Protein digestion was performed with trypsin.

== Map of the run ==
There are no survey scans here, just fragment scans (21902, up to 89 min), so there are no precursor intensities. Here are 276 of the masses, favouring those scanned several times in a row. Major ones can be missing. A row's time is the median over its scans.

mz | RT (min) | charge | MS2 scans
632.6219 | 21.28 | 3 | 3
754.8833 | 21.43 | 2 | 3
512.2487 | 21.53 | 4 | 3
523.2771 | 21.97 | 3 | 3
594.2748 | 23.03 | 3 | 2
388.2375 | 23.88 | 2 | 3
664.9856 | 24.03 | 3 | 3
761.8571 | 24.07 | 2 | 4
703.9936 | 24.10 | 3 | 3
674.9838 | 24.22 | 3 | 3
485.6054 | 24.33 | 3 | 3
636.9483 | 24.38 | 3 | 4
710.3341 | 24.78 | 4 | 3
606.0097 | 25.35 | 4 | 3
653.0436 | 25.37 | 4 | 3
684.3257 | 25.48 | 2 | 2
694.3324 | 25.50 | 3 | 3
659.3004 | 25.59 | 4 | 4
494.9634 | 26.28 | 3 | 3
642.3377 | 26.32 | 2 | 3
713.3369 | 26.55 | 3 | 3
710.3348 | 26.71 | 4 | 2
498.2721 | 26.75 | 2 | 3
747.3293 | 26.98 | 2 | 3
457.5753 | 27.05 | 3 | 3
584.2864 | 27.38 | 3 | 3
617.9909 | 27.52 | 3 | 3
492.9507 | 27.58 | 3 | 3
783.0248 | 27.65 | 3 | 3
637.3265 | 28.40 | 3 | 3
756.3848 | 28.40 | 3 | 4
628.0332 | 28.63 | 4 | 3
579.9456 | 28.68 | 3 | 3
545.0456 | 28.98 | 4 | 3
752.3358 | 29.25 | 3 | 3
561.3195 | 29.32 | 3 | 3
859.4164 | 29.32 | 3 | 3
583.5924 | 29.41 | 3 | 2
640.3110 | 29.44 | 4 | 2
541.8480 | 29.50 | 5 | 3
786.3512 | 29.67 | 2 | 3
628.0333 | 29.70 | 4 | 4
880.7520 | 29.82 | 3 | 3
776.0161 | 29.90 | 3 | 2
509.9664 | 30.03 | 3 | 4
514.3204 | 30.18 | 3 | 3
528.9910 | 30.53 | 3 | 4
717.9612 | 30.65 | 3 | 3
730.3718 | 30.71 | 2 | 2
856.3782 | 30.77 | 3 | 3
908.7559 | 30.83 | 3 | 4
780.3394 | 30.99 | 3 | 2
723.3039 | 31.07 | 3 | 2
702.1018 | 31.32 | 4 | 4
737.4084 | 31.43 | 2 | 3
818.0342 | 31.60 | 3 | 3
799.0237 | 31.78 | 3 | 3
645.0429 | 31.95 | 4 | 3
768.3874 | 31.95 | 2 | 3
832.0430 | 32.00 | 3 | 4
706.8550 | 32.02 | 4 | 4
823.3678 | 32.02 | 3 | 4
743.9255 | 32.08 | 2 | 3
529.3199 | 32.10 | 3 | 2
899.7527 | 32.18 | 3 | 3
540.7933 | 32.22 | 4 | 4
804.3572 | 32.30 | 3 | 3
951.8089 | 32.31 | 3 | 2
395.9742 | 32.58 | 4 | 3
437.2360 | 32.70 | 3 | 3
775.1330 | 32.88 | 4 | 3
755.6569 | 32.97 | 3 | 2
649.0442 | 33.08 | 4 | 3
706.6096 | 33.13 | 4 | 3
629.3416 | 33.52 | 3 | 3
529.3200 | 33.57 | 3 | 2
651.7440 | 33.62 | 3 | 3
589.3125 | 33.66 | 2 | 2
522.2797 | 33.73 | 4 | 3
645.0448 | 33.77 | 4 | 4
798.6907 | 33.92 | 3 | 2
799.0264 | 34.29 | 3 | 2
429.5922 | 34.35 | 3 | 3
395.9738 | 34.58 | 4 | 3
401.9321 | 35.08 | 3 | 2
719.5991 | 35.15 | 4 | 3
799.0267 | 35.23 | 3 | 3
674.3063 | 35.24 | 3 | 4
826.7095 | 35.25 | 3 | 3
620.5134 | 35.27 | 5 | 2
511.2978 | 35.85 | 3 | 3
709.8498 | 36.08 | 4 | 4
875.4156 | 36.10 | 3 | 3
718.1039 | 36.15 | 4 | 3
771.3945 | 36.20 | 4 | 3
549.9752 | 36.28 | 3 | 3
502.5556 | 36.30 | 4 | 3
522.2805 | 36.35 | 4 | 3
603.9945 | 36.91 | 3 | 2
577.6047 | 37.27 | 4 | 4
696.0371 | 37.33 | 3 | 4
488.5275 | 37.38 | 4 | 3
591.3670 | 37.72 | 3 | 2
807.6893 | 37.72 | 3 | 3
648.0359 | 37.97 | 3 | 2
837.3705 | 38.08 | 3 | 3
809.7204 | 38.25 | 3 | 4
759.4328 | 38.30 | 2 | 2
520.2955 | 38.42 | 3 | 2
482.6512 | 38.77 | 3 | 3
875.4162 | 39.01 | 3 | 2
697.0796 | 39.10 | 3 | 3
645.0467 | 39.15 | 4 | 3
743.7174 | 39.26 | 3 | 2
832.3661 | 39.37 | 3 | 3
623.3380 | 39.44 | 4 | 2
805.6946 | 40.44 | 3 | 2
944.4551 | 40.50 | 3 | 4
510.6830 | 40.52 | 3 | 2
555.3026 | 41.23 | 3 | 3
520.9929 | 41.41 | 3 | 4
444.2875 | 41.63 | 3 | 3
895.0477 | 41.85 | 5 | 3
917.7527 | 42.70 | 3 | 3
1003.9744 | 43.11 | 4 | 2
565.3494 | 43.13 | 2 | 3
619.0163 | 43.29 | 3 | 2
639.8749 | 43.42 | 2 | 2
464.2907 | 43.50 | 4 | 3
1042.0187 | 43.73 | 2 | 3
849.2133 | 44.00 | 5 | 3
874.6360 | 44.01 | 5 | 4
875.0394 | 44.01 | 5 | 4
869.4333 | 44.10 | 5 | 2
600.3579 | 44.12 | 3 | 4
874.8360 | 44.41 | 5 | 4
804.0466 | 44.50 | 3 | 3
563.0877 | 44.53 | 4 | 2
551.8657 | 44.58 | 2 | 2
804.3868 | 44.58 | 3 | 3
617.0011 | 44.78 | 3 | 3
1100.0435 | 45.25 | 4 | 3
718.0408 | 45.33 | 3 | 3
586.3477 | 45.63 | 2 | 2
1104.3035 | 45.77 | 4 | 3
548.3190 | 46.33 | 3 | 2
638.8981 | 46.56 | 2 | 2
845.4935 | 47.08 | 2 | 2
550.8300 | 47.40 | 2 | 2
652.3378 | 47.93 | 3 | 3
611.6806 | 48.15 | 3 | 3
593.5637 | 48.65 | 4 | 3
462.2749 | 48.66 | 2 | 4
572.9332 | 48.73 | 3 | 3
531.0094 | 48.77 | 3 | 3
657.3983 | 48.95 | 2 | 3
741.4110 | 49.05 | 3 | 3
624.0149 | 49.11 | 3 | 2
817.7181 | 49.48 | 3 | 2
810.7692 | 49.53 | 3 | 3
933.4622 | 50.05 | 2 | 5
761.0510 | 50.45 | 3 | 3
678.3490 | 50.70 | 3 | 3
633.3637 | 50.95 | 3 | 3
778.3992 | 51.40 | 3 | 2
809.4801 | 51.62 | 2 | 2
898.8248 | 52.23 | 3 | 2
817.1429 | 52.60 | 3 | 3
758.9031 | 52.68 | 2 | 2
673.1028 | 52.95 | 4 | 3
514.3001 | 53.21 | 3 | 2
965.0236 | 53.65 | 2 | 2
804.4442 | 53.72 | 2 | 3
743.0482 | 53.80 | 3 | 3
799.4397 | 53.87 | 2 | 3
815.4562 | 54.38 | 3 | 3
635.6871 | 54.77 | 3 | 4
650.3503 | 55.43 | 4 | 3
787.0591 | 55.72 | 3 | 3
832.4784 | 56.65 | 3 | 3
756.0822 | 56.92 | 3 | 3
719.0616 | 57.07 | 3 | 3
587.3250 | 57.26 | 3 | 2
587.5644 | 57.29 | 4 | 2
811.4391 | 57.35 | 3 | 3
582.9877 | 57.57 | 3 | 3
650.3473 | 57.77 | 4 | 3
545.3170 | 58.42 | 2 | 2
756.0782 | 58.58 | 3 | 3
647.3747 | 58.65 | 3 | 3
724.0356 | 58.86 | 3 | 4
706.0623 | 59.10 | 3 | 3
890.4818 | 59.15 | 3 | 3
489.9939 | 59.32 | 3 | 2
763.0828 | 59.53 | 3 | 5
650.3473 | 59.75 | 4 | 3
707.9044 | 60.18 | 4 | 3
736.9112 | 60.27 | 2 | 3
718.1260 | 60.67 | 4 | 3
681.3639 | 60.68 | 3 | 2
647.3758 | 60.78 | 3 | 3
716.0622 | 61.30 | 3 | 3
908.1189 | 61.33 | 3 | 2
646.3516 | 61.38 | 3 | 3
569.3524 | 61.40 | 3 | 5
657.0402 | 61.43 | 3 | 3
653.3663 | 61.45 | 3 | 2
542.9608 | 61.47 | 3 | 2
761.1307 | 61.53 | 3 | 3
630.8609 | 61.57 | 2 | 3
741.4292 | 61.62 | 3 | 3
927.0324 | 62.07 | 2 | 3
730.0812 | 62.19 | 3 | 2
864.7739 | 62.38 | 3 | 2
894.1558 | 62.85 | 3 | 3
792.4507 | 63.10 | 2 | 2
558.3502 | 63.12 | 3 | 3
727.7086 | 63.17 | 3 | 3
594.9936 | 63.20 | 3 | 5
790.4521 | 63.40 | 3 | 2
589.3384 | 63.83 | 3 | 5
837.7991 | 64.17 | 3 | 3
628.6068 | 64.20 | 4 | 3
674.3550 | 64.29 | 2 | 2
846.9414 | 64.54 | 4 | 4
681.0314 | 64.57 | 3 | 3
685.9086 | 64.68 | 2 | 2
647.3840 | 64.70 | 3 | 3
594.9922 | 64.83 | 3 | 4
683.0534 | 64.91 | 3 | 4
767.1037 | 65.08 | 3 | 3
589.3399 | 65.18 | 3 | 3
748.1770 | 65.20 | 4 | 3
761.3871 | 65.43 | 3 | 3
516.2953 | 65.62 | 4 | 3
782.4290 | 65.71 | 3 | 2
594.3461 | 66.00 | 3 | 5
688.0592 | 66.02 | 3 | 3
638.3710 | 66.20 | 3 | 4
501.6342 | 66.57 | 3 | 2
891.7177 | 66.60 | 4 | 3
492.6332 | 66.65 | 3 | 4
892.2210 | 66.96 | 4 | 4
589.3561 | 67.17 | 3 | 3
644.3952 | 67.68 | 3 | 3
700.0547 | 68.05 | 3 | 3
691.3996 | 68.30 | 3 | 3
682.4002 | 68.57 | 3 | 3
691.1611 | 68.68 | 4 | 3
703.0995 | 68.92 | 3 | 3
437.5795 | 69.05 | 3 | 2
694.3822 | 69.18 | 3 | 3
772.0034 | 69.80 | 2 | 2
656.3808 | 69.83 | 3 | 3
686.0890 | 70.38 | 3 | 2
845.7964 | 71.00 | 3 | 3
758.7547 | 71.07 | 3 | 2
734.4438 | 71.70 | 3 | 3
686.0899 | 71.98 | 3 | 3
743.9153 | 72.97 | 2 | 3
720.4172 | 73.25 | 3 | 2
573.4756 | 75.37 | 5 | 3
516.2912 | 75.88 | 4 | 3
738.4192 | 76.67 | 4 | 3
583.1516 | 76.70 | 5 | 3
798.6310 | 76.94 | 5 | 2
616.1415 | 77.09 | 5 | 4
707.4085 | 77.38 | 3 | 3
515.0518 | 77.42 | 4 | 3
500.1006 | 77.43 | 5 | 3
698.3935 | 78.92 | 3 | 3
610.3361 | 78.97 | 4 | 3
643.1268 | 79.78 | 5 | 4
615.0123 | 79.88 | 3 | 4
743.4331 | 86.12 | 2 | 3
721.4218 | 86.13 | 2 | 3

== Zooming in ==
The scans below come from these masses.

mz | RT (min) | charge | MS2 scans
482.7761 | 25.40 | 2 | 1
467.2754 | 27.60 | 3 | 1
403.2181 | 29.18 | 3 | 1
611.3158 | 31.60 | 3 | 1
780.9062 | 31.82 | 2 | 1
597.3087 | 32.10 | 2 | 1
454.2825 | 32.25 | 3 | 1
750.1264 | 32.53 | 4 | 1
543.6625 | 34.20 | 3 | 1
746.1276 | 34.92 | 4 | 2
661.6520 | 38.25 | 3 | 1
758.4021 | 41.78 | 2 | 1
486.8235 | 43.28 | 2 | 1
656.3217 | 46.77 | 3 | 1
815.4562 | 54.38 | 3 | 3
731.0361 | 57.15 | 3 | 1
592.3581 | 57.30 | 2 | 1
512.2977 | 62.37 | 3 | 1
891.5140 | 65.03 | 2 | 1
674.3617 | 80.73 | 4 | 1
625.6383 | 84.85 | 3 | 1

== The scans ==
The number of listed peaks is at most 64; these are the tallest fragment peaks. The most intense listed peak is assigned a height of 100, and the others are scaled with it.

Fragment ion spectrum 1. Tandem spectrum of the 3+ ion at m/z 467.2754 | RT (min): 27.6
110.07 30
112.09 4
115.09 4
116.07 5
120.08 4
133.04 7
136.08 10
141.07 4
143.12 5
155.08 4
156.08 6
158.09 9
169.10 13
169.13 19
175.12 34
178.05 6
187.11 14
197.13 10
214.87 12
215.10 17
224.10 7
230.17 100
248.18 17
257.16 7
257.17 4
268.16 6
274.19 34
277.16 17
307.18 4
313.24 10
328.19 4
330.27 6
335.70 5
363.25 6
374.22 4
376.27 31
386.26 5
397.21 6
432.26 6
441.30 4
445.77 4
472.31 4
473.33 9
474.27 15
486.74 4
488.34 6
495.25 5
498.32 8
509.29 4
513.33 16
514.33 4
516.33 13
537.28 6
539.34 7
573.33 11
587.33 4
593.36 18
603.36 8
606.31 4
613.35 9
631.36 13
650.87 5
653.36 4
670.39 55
Peptide: VDGTK[TMT6plex]PVAEVR 99%
Fragment ions:
mz,ion
230.17,whole tag
670.39,y6
274.19,y2
175.12,y1
593.36,y9^2
215.10,b2
474.27,y4
187.11,a2
631.36,internal DGTK[TMT6plex]
516.33,internal GTK[TMT6plex]
573.33,y5
613.35,b10^2
158.09,y1-17
498.32,internal GTK[TMT6plex]-18
257.16,y2-17
397.21,internal PVAE
268.16,internal PVA
335.70,y6^2
650.87,y10^2
514.33,y7^2
112.09,imm. R-17
653.36,y6-17

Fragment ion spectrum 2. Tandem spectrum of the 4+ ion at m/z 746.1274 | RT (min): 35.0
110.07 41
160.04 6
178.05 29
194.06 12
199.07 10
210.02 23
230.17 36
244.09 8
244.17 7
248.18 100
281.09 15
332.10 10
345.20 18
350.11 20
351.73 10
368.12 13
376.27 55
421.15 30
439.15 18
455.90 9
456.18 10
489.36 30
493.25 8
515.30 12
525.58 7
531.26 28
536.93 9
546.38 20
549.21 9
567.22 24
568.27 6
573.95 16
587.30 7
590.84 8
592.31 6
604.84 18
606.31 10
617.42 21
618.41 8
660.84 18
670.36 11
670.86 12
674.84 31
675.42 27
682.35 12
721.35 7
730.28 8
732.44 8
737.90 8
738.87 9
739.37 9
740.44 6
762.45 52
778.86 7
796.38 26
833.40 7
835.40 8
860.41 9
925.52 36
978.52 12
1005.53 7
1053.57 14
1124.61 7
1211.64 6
Peptide: [TMT6plex]-K[TMT6plex]DQGGYTMHQDQEGDTDAGLK[TMT6plex] 98%
Fragment ions:
mz,ion
376.27,y1
110.07,imm. H
230.17,whole tag
489.36,y2
617.42,y4
546.38,y3
604.84,b7^2
573.95,b11^3
670.86,b8^2 13C
670.36,b8^2
351.73,b2^2
732.44,y5
244.09,internal DAG
1005.53,y8

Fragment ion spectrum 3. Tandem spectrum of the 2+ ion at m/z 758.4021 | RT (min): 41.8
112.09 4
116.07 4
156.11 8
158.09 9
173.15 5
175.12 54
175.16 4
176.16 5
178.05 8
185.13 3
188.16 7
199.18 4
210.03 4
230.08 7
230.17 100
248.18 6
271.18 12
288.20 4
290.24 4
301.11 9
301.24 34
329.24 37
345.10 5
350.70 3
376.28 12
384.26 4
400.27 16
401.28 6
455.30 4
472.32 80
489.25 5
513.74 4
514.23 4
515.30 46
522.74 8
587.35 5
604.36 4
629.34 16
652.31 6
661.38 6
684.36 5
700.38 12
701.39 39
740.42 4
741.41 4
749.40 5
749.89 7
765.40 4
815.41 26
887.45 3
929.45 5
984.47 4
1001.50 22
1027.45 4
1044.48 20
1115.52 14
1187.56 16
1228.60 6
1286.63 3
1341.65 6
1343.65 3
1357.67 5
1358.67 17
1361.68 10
Peptide: [TMT6plex]-VADNADNDALLR 99%
Fragment ions:
mz,ion
230.17,whole tag
472.32,y4
175.12,y1
515.30,b3
701.39,y6
329.24,b1
301.24,a1
815.41,b6
1001.50,y9
1044.48,b8
1187.56,y11
400.27,b2
629.34,b4
1115.52,b9
700.38,b5
271.18,y2-17
158.09,y1-17
301.11,internal ADN
749.89,prec-17^2
230.08,internal DN
1228.60,b10
401.28,y3
684.36,y6-17
749.40,prec-18^2
929.45,b7
345.10,internal DND
587.35,y5
984.47,y9-17
384.26,y3-17
288.20,y2
112.09,imm. R-17
455.30,y4-17
1027.45,b8-17
185.13,internal AL
887.45,y8

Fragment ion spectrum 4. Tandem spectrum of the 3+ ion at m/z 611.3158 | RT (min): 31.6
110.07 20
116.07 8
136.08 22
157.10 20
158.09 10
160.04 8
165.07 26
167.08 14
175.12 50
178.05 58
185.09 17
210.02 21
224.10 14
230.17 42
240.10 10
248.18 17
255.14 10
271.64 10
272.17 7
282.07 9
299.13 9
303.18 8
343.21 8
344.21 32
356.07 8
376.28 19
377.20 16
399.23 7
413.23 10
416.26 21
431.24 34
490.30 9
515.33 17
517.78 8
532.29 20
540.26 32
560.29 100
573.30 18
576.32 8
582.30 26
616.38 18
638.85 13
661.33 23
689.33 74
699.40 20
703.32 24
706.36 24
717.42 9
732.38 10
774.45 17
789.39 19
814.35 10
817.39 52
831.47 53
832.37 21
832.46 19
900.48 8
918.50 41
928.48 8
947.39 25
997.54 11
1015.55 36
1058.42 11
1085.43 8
Peptide: [TMT6plex]-NSEEQPSGGTTVLQR 99%
Fragment ions:
mz,ion
560.29,b3
689.33,b4
831.47,y8
817.39,b5
175.12,y1
230.17,whole tag
918.50,y9
1015.55,y10
431.24,b2
344.21,b1
661.33,a4
416.26,y3
532.29,a3
157.10,internal PS-28
789.39,a5
616.38,y5
774.45,y7
185.09,internal PS
515.33,y4
167.08,internal PS-18
997.54,y10-18
158.09,y1-17
413.23,b2-18
717.42,y6
299.13,internal PSGG
900.48,y9-18
303.18,y2
399.23,y3-17

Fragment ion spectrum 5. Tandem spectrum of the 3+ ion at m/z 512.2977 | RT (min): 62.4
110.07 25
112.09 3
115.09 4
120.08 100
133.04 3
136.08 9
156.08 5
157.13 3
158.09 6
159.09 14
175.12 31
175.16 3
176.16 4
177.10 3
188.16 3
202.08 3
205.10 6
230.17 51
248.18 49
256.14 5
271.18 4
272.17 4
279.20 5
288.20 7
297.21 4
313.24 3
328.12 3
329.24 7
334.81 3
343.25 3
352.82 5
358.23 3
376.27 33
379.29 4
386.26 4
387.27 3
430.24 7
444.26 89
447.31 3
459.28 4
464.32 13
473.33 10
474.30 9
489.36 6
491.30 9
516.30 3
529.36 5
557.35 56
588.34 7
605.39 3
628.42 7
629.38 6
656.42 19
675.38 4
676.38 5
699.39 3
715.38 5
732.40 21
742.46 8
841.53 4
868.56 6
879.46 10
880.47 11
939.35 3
Peptide: unknown

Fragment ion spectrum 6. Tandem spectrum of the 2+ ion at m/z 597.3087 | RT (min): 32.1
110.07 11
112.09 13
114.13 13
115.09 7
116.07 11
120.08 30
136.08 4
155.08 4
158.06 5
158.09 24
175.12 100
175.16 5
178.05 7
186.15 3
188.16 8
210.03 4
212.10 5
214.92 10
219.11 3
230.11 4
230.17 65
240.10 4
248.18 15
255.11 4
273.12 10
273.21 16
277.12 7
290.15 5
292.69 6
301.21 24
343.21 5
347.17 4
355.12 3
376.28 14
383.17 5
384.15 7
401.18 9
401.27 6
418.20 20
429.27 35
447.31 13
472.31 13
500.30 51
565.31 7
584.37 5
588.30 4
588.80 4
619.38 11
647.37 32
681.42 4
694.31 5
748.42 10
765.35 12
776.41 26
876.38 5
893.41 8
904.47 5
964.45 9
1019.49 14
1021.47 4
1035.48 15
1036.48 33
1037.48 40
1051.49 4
Peptide: [TMT6plex]-AQAFEQDR 99%
Fragment ions:
mz,ion
175.12,y1
230.17,whole tag
500.30,b3
429.27,b2
647.37,b4
120.08,imm. F
776.41,b5
301.21,b1
158.09,y1-17
418.20,y3
273.21,a1
1019.49,b7
472.31,a3
112.09,imm. R-17
765.35,y6
619.38,a4
748.42,a5
273.12,y2-17
401.18,y3-17
893.41,y7
277.12,internal FE
401.27,a2
694.31,y5
290.15,y2
876.38,y7-17
904.47,b6
588.80,prec-17^2
588.30,prec-18^2
347.17,internal QAF
219.11,internal AF

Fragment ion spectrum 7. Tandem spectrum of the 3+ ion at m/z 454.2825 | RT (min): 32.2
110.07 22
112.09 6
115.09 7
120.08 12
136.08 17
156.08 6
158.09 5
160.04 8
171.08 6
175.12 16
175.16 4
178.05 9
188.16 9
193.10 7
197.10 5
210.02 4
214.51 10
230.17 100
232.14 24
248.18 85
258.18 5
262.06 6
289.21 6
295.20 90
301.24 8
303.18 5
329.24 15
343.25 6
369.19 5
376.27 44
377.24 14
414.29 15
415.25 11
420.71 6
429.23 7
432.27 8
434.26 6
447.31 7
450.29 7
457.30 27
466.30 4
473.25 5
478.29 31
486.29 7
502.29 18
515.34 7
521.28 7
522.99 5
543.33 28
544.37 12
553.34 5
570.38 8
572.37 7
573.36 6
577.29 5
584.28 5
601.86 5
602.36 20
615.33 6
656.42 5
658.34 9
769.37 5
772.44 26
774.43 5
Peptide: [TMT6plex]-VQLSDGRK[TMT6plex] 90%
Fragment ions:
mz,ion
230.17,whole tag
295.20,y3^2
376.27,y1
457.30,b2
772.44,b5
329.24,b1
570.38,b3
301.24,a1
572.37,y3-17
112.09,imm. R-17
774.43,y5-17
258.18,y2-17^2

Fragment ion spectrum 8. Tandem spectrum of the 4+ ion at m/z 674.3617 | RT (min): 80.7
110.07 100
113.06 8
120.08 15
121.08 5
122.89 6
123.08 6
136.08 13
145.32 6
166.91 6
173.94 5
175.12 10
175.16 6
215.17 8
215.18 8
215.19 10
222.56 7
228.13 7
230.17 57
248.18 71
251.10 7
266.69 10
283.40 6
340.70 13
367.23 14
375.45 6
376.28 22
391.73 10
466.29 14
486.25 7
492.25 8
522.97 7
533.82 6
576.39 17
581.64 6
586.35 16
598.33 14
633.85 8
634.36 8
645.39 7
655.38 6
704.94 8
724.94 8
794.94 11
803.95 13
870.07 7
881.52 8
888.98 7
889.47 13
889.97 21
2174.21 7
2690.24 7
Peptide: no reliable match

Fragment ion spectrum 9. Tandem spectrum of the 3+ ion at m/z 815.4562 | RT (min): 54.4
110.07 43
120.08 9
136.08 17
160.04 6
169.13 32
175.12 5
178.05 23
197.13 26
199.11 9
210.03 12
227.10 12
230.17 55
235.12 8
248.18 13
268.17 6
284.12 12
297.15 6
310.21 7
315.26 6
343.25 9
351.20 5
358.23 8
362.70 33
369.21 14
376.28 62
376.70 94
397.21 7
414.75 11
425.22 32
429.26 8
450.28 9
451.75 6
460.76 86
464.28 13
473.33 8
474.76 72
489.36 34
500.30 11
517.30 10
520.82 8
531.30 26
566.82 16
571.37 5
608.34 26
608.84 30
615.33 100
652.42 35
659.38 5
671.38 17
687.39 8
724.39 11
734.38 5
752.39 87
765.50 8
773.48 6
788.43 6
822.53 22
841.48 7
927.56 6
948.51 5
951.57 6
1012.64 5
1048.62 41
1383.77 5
Peptide: [TMT6plex]-QAADHPVIATYPEGLYLK[TMT6plex] 99%
Fragment ions:
mz,ion
615.33,b4
376.70,b5^2
752.39,b5
474.76,b7^2
376.28,y1
230.17,whole tag
110.07,imm. H
1048.62,y7
652.42,y3
489.36,y2
169.13,internal PV-28
425.22,b6^2
608.84,b10-18^2 13C
531.30,b8^2
608.34,b10-18^2
197.13,internal PV
822.53,y5
136.08,imm. Y
566.82,b9^2
227.10,internal PE
284.12,internal PEG
724.39,a5
500.30,b3
199.11,internal PE-28
765.50,y4
429.26,b2
358.23,b1
235.12,internal HP
310.21,internal PVI
397.21,internal PEGL
951.57,y6
1383.77,y10
948.51,b7
734.38,b5-18

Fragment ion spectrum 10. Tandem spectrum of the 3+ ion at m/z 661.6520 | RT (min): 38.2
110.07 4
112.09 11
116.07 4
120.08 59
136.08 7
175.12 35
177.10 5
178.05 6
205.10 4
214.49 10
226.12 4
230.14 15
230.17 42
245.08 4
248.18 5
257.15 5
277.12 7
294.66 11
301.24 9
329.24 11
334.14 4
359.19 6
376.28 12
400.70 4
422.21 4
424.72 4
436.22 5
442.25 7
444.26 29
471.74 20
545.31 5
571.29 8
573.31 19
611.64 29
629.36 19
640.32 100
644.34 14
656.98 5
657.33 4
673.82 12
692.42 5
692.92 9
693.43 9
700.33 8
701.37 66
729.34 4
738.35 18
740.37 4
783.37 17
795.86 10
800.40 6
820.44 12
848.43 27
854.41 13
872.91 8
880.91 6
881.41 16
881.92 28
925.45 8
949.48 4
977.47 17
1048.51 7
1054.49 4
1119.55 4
Peptide: [TMT6plex]-VDEAGFEAAM[Oxidation]EEQRR 99%
Fragment ions:
mz,ion
640.32,prec-64^3
701.37,b5
120.08,imm. F
230.17,whole tag
175.12,y1
444.26,b2
848.43,b6
573.31,b3
977.47,b7
230.14,y3^2
644.34,b4
820.44,a6
112.09,imm. R-17
329.24,b1
294.66,y4^2
301.24,a1
571.29,y4-17
700.33,y5-17
1048.51,b8
442.25,y3-17
277.12,internal FE
359.19,y5^2
800.40,y6-64
545.31,a3
177.10,internal GF-28
245.08,internal DE
1119.55,b9
334.14,internal GFE
205.10,internal GF
949.48,a7

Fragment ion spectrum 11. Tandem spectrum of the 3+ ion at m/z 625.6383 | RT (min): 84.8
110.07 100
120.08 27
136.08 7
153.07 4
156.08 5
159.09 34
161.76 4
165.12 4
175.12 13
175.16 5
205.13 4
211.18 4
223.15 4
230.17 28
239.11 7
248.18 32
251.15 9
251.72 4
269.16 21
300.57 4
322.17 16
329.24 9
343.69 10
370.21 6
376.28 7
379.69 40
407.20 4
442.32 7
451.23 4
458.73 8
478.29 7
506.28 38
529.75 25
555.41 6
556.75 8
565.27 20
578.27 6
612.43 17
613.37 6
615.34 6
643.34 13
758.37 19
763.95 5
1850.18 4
Peptide: [TMT6plex]-FEHDWNAAFGTTHL 99%
Fragment ions:
mz,ion
110.07,imm. H
379.69,b4^2
506.28,b2
159.09,imm. W
230.17,whole tag
120.08,imm. F
529.75,b6^2
269.16,y2
565.27,b7^2
758.37,b4
322.17,b3^2
643.34,b3
251.15,y2-18
556.75,b7-17^2
478.29,a2
239.11,internal TH
615.34,a3
370.21,y3

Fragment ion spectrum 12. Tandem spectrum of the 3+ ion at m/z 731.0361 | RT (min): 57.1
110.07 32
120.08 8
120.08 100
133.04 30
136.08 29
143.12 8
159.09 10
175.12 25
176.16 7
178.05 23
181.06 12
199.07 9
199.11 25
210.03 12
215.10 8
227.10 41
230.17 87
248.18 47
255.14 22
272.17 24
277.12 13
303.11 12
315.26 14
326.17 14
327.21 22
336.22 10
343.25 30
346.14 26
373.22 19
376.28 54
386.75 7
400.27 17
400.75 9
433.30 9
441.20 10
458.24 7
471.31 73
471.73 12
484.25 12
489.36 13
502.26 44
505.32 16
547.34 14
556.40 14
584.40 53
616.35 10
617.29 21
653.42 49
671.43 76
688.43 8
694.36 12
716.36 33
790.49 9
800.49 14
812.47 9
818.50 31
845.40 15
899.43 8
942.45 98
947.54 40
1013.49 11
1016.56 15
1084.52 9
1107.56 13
Peptide: [TMT6plex]-LQISFEC[Carbamidomethyl]AAPEVDETPR 99%
Fragment ions:
mz,ion
120.08,imm. F
942.45,y8
230.17,whole tag
671.43,b4
471.31,b2
584.40,b3
653.42,b4-18
502.26,y4
227.10,internal PE
947.54,b6
716.36,y6
818.50,b5
133.04,imm. C(cam)
343.25,b1
199.11,internal TP
175.12,y1
272.17,y2
255.14,y2-17
617.29,y5
373.22,y3
845.40,y7
556.40,a3
315.26,a1
800.49,b5-18
326.17,internal PEV
277.12,internal FE
1107.56,b7
303.11,internal C[Carbamidomethyl]AA
471.73,y8^2
484.25,y4-18
1013.49,y9
441.20,internal PEVD
1084.52,y10
215.10,internal VD

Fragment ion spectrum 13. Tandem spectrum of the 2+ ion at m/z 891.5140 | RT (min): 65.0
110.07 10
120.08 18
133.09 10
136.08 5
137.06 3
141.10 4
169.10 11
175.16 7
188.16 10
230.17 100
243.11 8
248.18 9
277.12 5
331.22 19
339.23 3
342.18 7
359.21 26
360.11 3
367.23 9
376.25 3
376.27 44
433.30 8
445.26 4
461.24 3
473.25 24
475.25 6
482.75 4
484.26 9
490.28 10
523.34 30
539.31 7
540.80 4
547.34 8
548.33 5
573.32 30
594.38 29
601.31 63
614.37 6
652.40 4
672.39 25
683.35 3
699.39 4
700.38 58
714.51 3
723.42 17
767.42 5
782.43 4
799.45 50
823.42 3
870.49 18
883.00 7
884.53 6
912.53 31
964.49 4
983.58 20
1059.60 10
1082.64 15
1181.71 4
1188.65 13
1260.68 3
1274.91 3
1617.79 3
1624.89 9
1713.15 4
Peptide: [TMT6plex]-ENQVVLFEAFK[TMT6plex] 99%
Fragment ions:
mz,ion
230.17,whole tag
601.31,b3
700.38,b4
799.45,b5
376.27,y1
912.53,b6
573.32,a3
523.34,y2
594.38,y3
359.21,b1
672.39,a4
473.25,b2
983.58,y6
331.22,a1
870.49,y5
120.08,imm. F
723.42,y4
1082.64,y7
1188.65,b8
1059.60,b7
243.11,internal NQ
342.18,internal NQV
883.00,prec-17^2
277.12,internal FE
1181.71,y8
445.26,a2
782.43,b5-17
683.35,b4-17
461.24,internal LFEA

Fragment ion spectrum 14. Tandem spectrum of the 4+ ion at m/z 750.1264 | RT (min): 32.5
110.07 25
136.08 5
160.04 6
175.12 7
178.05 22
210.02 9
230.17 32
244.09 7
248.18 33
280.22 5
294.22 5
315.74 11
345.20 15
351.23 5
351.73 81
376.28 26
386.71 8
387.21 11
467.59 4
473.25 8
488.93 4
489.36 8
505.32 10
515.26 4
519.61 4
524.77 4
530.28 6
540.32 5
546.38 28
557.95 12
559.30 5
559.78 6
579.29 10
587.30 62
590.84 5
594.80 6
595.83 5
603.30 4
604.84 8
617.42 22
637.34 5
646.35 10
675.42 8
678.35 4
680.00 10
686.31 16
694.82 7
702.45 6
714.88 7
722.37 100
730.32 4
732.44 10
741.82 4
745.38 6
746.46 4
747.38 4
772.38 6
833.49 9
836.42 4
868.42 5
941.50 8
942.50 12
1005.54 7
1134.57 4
Against scan 2, this peptide measures about 16.00 Da heavier. Shared peaks include scan 2's b2^2, b7^2, y1, y2, y3, y4, y5 and y8. Shifted by that mass, divided by the ion's charge: scan 2's b8^2 to 678.35, b11^3 to 579.29.
Peptide: [TMT6plex]-K[TMT6plex]DQGGYTM[Oxidation]HQDQEGDTDAGLK[TMT6plex] 99%
Fragment ions:
mz,ion
351.73,b2^2
230.17,whole tag
546.38,y3
376.28,y1
110.07,imm. H
617.42,y4
579.29,b11^3
732.44,y5
833.49,y6
489.36,y2
604.84,b7^2
244.09,internal DAG
1005.54,y8
702.45,b2
595.83,b7-18^2
136.08,imm. Y
294.22,b1^2
868.42,b11^2
1134.57,y9
678.35,b8^2

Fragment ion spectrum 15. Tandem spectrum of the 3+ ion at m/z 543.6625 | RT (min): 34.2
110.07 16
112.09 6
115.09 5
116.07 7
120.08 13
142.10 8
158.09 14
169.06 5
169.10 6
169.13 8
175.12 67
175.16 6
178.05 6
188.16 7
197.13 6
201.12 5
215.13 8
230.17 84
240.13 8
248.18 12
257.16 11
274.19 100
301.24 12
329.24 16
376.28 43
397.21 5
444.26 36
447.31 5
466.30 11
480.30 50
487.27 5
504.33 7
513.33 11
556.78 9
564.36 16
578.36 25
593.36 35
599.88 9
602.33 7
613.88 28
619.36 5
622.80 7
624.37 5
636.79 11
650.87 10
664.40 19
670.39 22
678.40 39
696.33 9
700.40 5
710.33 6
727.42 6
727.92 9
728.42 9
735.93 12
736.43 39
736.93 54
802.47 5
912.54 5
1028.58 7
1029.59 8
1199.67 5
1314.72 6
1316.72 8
Relative to scan 1, the neutral mass is about 229.16 Da heavier. Shared peaks include scan 1's y1, y2, y6, y9^2 and y10^2. Shifted by that mass: that scan's b2 to 444.26.
Peptide: [TMT6plex]-VDGTK[TMT6plex]PVAEVR 99%
Fragment ions:
mz,ion
274.19,y2
230.17,whole tag
175.12,y1
480.30,b5^2
678.40,b9^2
444.26,b2
593.36,y9^2
613.88,b8^2
578.36,b7^2
670.39,y6
329.24,b1
158.09,y1-17
301.24,a1
257.16,y2-17
650.87,y10^2
169.13,internal PV-28
602.33,b4
197.13,internal PV
112.09,imm. R-17
397.21,internal PVAE

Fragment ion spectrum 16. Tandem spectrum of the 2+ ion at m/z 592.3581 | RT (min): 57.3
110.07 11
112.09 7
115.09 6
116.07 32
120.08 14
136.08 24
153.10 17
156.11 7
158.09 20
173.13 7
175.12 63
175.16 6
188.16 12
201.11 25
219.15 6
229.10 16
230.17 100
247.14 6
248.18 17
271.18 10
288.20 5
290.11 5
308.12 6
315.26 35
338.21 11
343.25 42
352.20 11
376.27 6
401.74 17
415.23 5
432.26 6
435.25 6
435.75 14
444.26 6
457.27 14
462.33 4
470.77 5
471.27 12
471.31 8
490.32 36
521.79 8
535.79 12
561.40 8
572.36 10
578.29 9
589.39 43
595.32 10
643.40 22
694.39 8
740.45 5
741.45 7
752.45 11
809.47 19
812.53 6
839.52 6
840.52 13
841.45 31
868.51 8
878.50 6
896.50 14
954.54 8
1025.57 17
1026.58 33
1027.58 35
Peptide: [TMT6plex]-IFVYGSLR 99%
Fragment ions:
mz,ion
230.17,whole tag
175.12,y1
589.39,b3
343.25,b1
490.32,b2
315.26,a1
841.45,y7
136.08,imm. Y
158.09,y1-17
809.47,b5
120.08,imm. F
896.50,b6
752.45,b4
271.18,y2-17
595.32,y5
578.29,y5-17
561.40,a3
868.51,a6
694.39,y6
112.09,imm. R-17
878.50,b6-18
219.15,internal FV-28
432.26,y4
308.12,internal YGS
247.14,internal FV
415.23,y4-17
288.20,y2
290.11,internal YGS-18
462.33,a2

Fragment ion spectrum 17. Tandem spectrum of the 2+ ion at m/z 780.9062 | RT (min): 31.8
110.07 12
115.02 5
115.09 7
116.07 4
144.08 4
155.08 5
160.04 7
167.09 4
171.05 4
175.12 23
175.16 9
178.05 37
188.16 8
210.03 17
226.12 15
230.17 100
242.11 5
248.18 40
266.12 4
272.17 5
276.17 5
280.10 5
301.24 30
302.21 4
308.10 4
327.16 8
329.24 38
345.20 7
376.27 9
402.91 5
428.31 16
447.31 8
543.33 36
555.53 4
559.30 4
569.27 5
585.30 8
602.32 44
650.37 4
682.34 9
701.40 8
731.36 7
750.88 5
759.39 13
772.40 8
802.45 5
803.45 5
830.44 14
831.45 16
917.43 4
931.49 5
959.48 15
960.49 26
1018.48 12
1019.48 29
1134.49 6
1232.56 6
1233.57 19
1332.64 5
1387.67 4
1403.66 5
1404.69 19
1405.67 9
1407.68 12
Peptide: [TMT6plex]-VVDTGEEPQTTR 99%
Fragment ions:
mz,ion
230.17,whole tag
602.32,y5
329.24,b1
543.33,b3
301.24,a1
175.12,y1
428.31,b2
959.48,b7
830.44,b6
1018.48,y9
585.30,y5-17
701.40,b5
327.16,internal PQT
731.36,y6
1232.56,y11
931.49,a7
276.17,y2
802.45,a6
917.43,y8

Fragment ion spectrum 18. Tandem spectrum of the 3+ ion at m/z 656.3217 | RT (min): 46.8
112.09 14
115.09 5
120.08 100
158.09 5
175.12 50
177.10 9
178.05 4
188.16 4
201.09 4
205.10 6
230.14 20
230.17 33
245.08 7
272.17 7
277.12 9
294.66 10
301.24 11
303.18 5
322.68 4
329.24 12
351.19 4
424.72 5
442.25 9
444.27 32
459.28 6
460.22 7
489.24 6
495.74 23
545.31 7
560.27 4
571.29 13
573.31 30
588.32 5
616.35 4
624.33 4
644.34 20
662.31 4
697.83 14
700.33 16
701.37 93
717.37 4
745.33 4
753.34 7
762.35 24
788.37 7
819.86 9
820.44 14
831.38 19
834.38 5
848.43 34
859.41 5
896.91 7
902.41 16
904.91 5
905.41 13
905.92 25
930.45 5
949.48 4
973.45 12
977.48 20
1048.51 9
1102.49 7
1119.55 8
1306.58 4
Compared with scan 10, this peptide measures about 15.99 Da lighter. Recurring here: scan 10's b5, b6, b7, b8, b9, y1, y3^2 and y4^2.
Peptide: [TMT6plex]-VDEAGFEAAMEEQRR 99%
Fragment ions:
mz,ion
120.08,imm. F
701.37,b5
175.12,y1
848.43,b6
230.17,whole tag
444.27,b2
573.31,b3
762.35,y13^2
495.74,y8^2
977.48,b7
644.34,b4
230.14,y3^2
831.38,y6-17
902.41,y7-17
700.33,y5-17
820.44,a6
112.09,imm. R-17
697.83,y12^2
571.29,y4-17
973.45,y8-17
329.24,b1
301.24,a1
294.66,y4^2
442.25,y3-17
819.86,y14^2
1048.51,b8
177.10,internal GF-28
277.12,internal FE
1119.55,b9
460.22,y7^2
245.08,internal DE
1102.49,y9-17
545.31,a3
753.34,y13-18^2
459.28,y3
205.10,internal GF
158.09,y1-17
588.32,y4
662.31,y11^2
201.09,internal EA
1306.58,y11-17
949.48,a7
616.35,a4
560.27,y9^2
717.37,y5

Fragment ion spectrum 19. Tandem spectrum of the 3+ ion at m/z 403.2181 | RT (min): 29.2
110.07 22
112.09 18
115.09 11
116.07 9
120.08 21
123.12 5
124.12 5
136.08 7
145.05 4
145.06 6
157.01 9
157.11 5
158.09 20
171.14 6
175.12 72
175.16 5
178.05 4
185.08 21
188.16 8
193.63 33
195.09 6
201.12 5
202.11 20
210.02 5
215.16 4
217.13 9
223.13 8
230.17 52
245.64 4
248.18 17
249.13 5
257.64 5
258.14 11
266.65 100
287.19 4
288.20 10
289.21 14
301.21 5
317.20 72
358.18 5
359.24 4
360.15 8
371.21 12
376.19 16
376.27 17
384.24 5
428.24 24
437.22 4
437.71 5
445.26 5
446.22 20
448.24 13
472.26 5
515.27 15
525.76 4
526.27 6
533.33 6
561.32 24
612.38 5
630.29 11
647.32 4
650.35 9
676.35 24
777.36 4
Peptide: [TMT6plex]-SPFDSGGRR 99%
Fragment ions:
mz,ion
266.65,y5^2
317.20,b1
175.12,y1
230.17,whole tag
561.32,b3
428.24,y4-17
676.35,b4
120.08,imm. F
158.09,y1-17
446.22,y8^2
112.09,imm. R-17
515.27,y5-17
289.21,a1
371.21,y3-17
258.14,y5-17^2
630.29,y6-17
223.13,y4^2
360.15,internal PFD
533.33,a3
145.06,internal SG
257.64,y5-18^2
437.71,y8-17^2
157.11,y1-18
358.18,internal SGGR
445.26,y4
647.32,y6
777.36,y7-17
437.22,y8-18^2

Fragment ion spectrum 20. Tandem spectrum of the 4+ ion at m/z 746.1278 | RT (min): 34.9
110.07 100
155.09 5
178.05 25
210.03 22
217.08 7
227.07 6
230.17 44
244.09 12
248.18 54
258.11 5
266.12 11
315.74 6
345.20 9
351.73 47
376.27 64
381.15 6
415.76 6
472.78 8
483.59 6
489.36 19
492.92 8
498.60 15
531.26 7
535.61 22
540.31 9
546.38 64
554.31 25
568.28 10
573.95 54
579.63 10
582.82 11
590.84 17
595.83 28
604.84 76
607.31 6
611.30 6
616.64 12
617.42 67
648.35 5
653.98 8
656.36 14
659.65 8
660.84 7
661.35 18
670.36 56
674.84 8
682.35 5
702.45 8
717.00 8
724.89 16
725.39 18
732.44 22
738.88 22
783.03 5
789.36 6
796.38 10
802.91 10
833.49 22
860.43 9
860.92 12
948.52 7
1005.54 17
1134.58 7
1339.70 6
The same precursor as scan 2 and at about the same time. Recurring here: that scan's b8^2, b11^3, y1, y2, y3, y4, y5 and y8.
Peptide: [TMT6plex]-K[TMT6plex]DQGGYTMHQDQEGDTDAGLK[TMT6plex] 99%
Fragment ions:
mz,ion
110.07,imm. H
604.84,b7^2
617.42,y4
376.27,y1
546.38,y3
670.36,b8^2
573.95,b11^3
351.73,b2^2
230.17,whole tag
595.83,b7-18^2
554.31,b6^2
738.88,b9^2
732.44,y5
535.61,b10^3
833.49,y6
489.36,y2
661.35,b8-18^2
1005.54,y8
860.92,b11^2 13C
244.09,internal DQ
616.64,b12^3
266.12,internal HQ
802.91,b10^2
860.43,b11^2
492.92,b9^3
702.45,b2
659.65,b13^3
472.78,b5^2
717.00,b15^3
217.08,internal DT
1134.58,y9
948.52,y7
381.15,internal HQD
1339.70,b8
415.76,b3^2
258.11,internal QE

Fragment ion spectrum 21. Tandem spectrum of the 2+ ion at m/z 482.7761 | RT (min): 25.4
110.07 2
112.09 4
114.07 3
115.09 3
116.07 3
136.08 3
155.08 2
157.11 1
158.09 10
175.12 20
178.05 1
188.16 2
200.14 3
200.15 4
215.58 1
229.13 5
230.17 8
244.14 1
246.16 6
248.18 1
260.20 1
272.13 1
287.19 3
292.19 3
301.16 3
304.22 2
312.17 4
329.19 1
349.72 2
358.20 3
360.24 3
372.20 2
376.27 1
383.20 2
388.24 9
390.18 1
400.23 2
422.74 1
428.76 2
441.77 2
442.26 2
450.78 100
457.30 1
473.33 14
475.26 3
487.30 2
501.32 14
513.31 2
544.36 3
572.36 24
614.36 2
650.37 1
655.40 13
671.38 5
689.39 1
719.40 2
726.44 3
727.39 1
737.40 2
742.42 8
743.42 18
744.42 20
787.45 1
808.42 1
Peptide: [TMT6plex]-GTIAM[Oxidation]AR 50% or [TMT6plex]-GTLAM[Oxidation]AR 25%
Fragment ions for the leading candidate:
mz,ion
450.78,prec-64^2
572.36,b4
175.12,y1
473.33,a3
501.32,b3
655.40,b5-64
158.09,y1-17
388.24,b2
230.17,whole tag
246.16,y2
229.13,y2-17
112.09,imm. R-17
544.36,a4
360.24,a2
287.19,b1
400.23,y4-64
614.36,y6-64
719.40,b5
513.31,y5-64
157.11,y1-18
329.19,y3-64

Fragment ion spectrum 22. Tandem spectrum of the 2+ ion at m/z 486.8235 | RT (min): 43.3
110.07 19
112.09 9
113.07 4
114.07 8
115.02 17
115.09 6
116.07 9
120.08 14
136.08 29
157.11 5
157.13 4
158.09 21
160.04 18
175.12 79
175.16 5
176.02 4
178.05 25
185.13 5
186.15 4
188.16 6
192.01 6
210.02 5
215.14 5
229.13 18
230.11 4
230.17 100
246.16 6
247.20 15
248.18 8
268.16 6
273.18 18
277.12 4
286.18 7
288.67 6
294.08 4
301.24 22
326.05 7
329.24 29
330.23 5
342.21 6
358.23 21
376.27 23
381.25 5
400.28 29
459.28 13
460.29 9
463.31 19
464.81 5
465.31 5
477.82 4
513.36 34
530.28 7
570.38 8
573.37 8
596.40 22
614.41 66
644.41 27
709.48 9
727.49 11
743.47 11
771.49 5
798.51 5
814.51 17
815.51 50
Peptide: [TMT6plex]-VAITIAR 95%
Fragment ions:
mz,ion
230.17,whole tag
175.12,y1
614.41,b4
513.36,b3
400.28,b2
329.24,b1
644.41,y6
596.40,b4-18
301.24,a1
158.09,y1-17
229.13,y2-17
727.49,b5
709.48,b5-18
460.29,y4
112.09,imm. R-17
573.37,y5
286.18,internal AIT
246.16,y2
342.21,y3-17
268.16,internal AIT-18
215.14,internal IT
157.11,y1-18
185.13,internal AI
157.13,internal AI-28
477.82,prec-18^2

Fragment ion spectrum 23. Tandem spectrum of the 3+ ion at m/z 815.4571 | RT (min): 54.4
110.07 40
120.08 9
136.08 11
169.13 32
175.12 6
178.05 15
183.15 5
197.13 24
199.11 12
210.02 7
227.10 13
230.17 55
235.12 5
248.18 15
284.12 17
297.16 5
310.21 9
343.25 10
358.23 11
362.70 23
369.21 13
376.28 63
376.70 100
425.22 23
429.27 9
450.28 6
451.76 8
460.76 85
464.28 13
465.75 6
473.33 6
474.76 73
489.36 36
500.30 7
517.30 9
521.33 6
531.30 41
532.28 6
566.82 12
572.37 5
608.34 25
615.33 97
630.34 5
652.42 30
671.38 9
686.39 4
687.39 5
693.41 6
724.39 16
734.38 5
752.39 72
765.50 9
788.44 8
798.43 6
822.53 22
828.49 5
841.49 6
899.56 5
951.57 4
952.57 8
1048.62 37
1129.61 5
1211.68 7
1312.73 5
The same precursor as scan 9 and at about the same time. The peaks in common include that scan's b9^2, y1, y2, y3, y4, y5, y6 and y7.
Peptide: [TMT6plex]-QAADHPVIATYPEGLYLK[TMT6plex] 99%
Fragment ions:
mz,ion
376.70,b5^2
615.33,b4
474.76,b7^2
752.39,b5
376.28,y1
230.17,whole tag
531.30,b8^2
110.07,imm. H
1048.62,y7
489.36,y2
169.13,internal PV-28
652.42,y3
608.34,b10-18^2
197.13,internal PV
425.22,b6^2
822.53,y5
284.12,internal PEG
724.39,a5
227.10,internal PE
566.82,b9^2
199.11,internal PE-28
358.23,b1
136.08,imm. Y
429.27,b2
310.21,internal PVI
765.50,y4
500.30,b3
1211.68,y8
465.75,b7-18^2
734.38,b5-18
235.12,internal HP
1312.73,y9
951.57,y6

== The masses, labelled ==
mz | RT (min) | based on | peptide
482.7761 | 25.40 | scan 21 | [TMT6plex]-GTIAM[Oxidation]AR (only a guess)
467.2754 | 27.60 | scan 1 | VDGTK[TMT6plex]PVAEVR
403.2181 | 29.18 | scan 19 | [TMT6plex]-SPFDSGGRR
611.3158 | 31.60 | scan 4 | [TMT6plex]-NSEEQPSGGTTVLQR
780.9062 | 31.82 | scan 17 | [TMT6plex]-VVDTGEEPQTTR
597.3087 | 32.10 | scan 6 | [TMT6plex]-AQAFEQDR
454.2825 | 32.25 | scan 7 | [TMT6plex]-VQLSDGRK[TMT6plex]
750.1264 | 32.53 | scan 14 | [TMT6plex]-K[TMT6plex]DQGGYTM[Oxidation]HQDQEGDTDAGLK[TMT6plex]
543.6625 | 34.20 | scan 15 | [TMT6plex]-VDGTK[TMT6plex]PVAEVR
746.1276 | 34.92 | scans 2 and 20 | [TMT6plex]-K[TMT6plex]DQGGYTMHQDQEGDTDAGLK[TMT6plex]
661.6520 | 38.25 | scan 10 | [TMT6plex]-VDEAGFEAAM[Oxidation]EEQRR
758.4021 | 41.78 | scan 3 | [TMT6plex]-VADNADNDALLR
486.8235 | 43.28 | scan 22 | [TMT6plex]-VAITIAR
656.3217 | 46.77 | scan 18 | [TMT6plex]-VDEAGFEAAMEEQRR
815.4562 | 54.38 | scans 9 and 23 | [TMT6plex]-QAADHPVIATYPEGLYLK[TMT6plex]
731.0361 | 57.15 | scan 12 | [TMT6plex]-LQISFEC[Carbamidomethyl]AAPEVDETPR
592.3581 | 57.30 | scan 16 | [TMT6plex]-IFVYGSLR
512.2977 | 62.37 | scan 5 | unlabelled
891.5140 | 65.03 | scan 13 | [TMT6plex]-ENQVVLFEAFK[TMT6plex]
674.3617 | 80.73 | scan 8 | unlabelled
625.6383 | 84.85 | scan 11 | [TMT6plex]-FEHDWNAAFGTTHL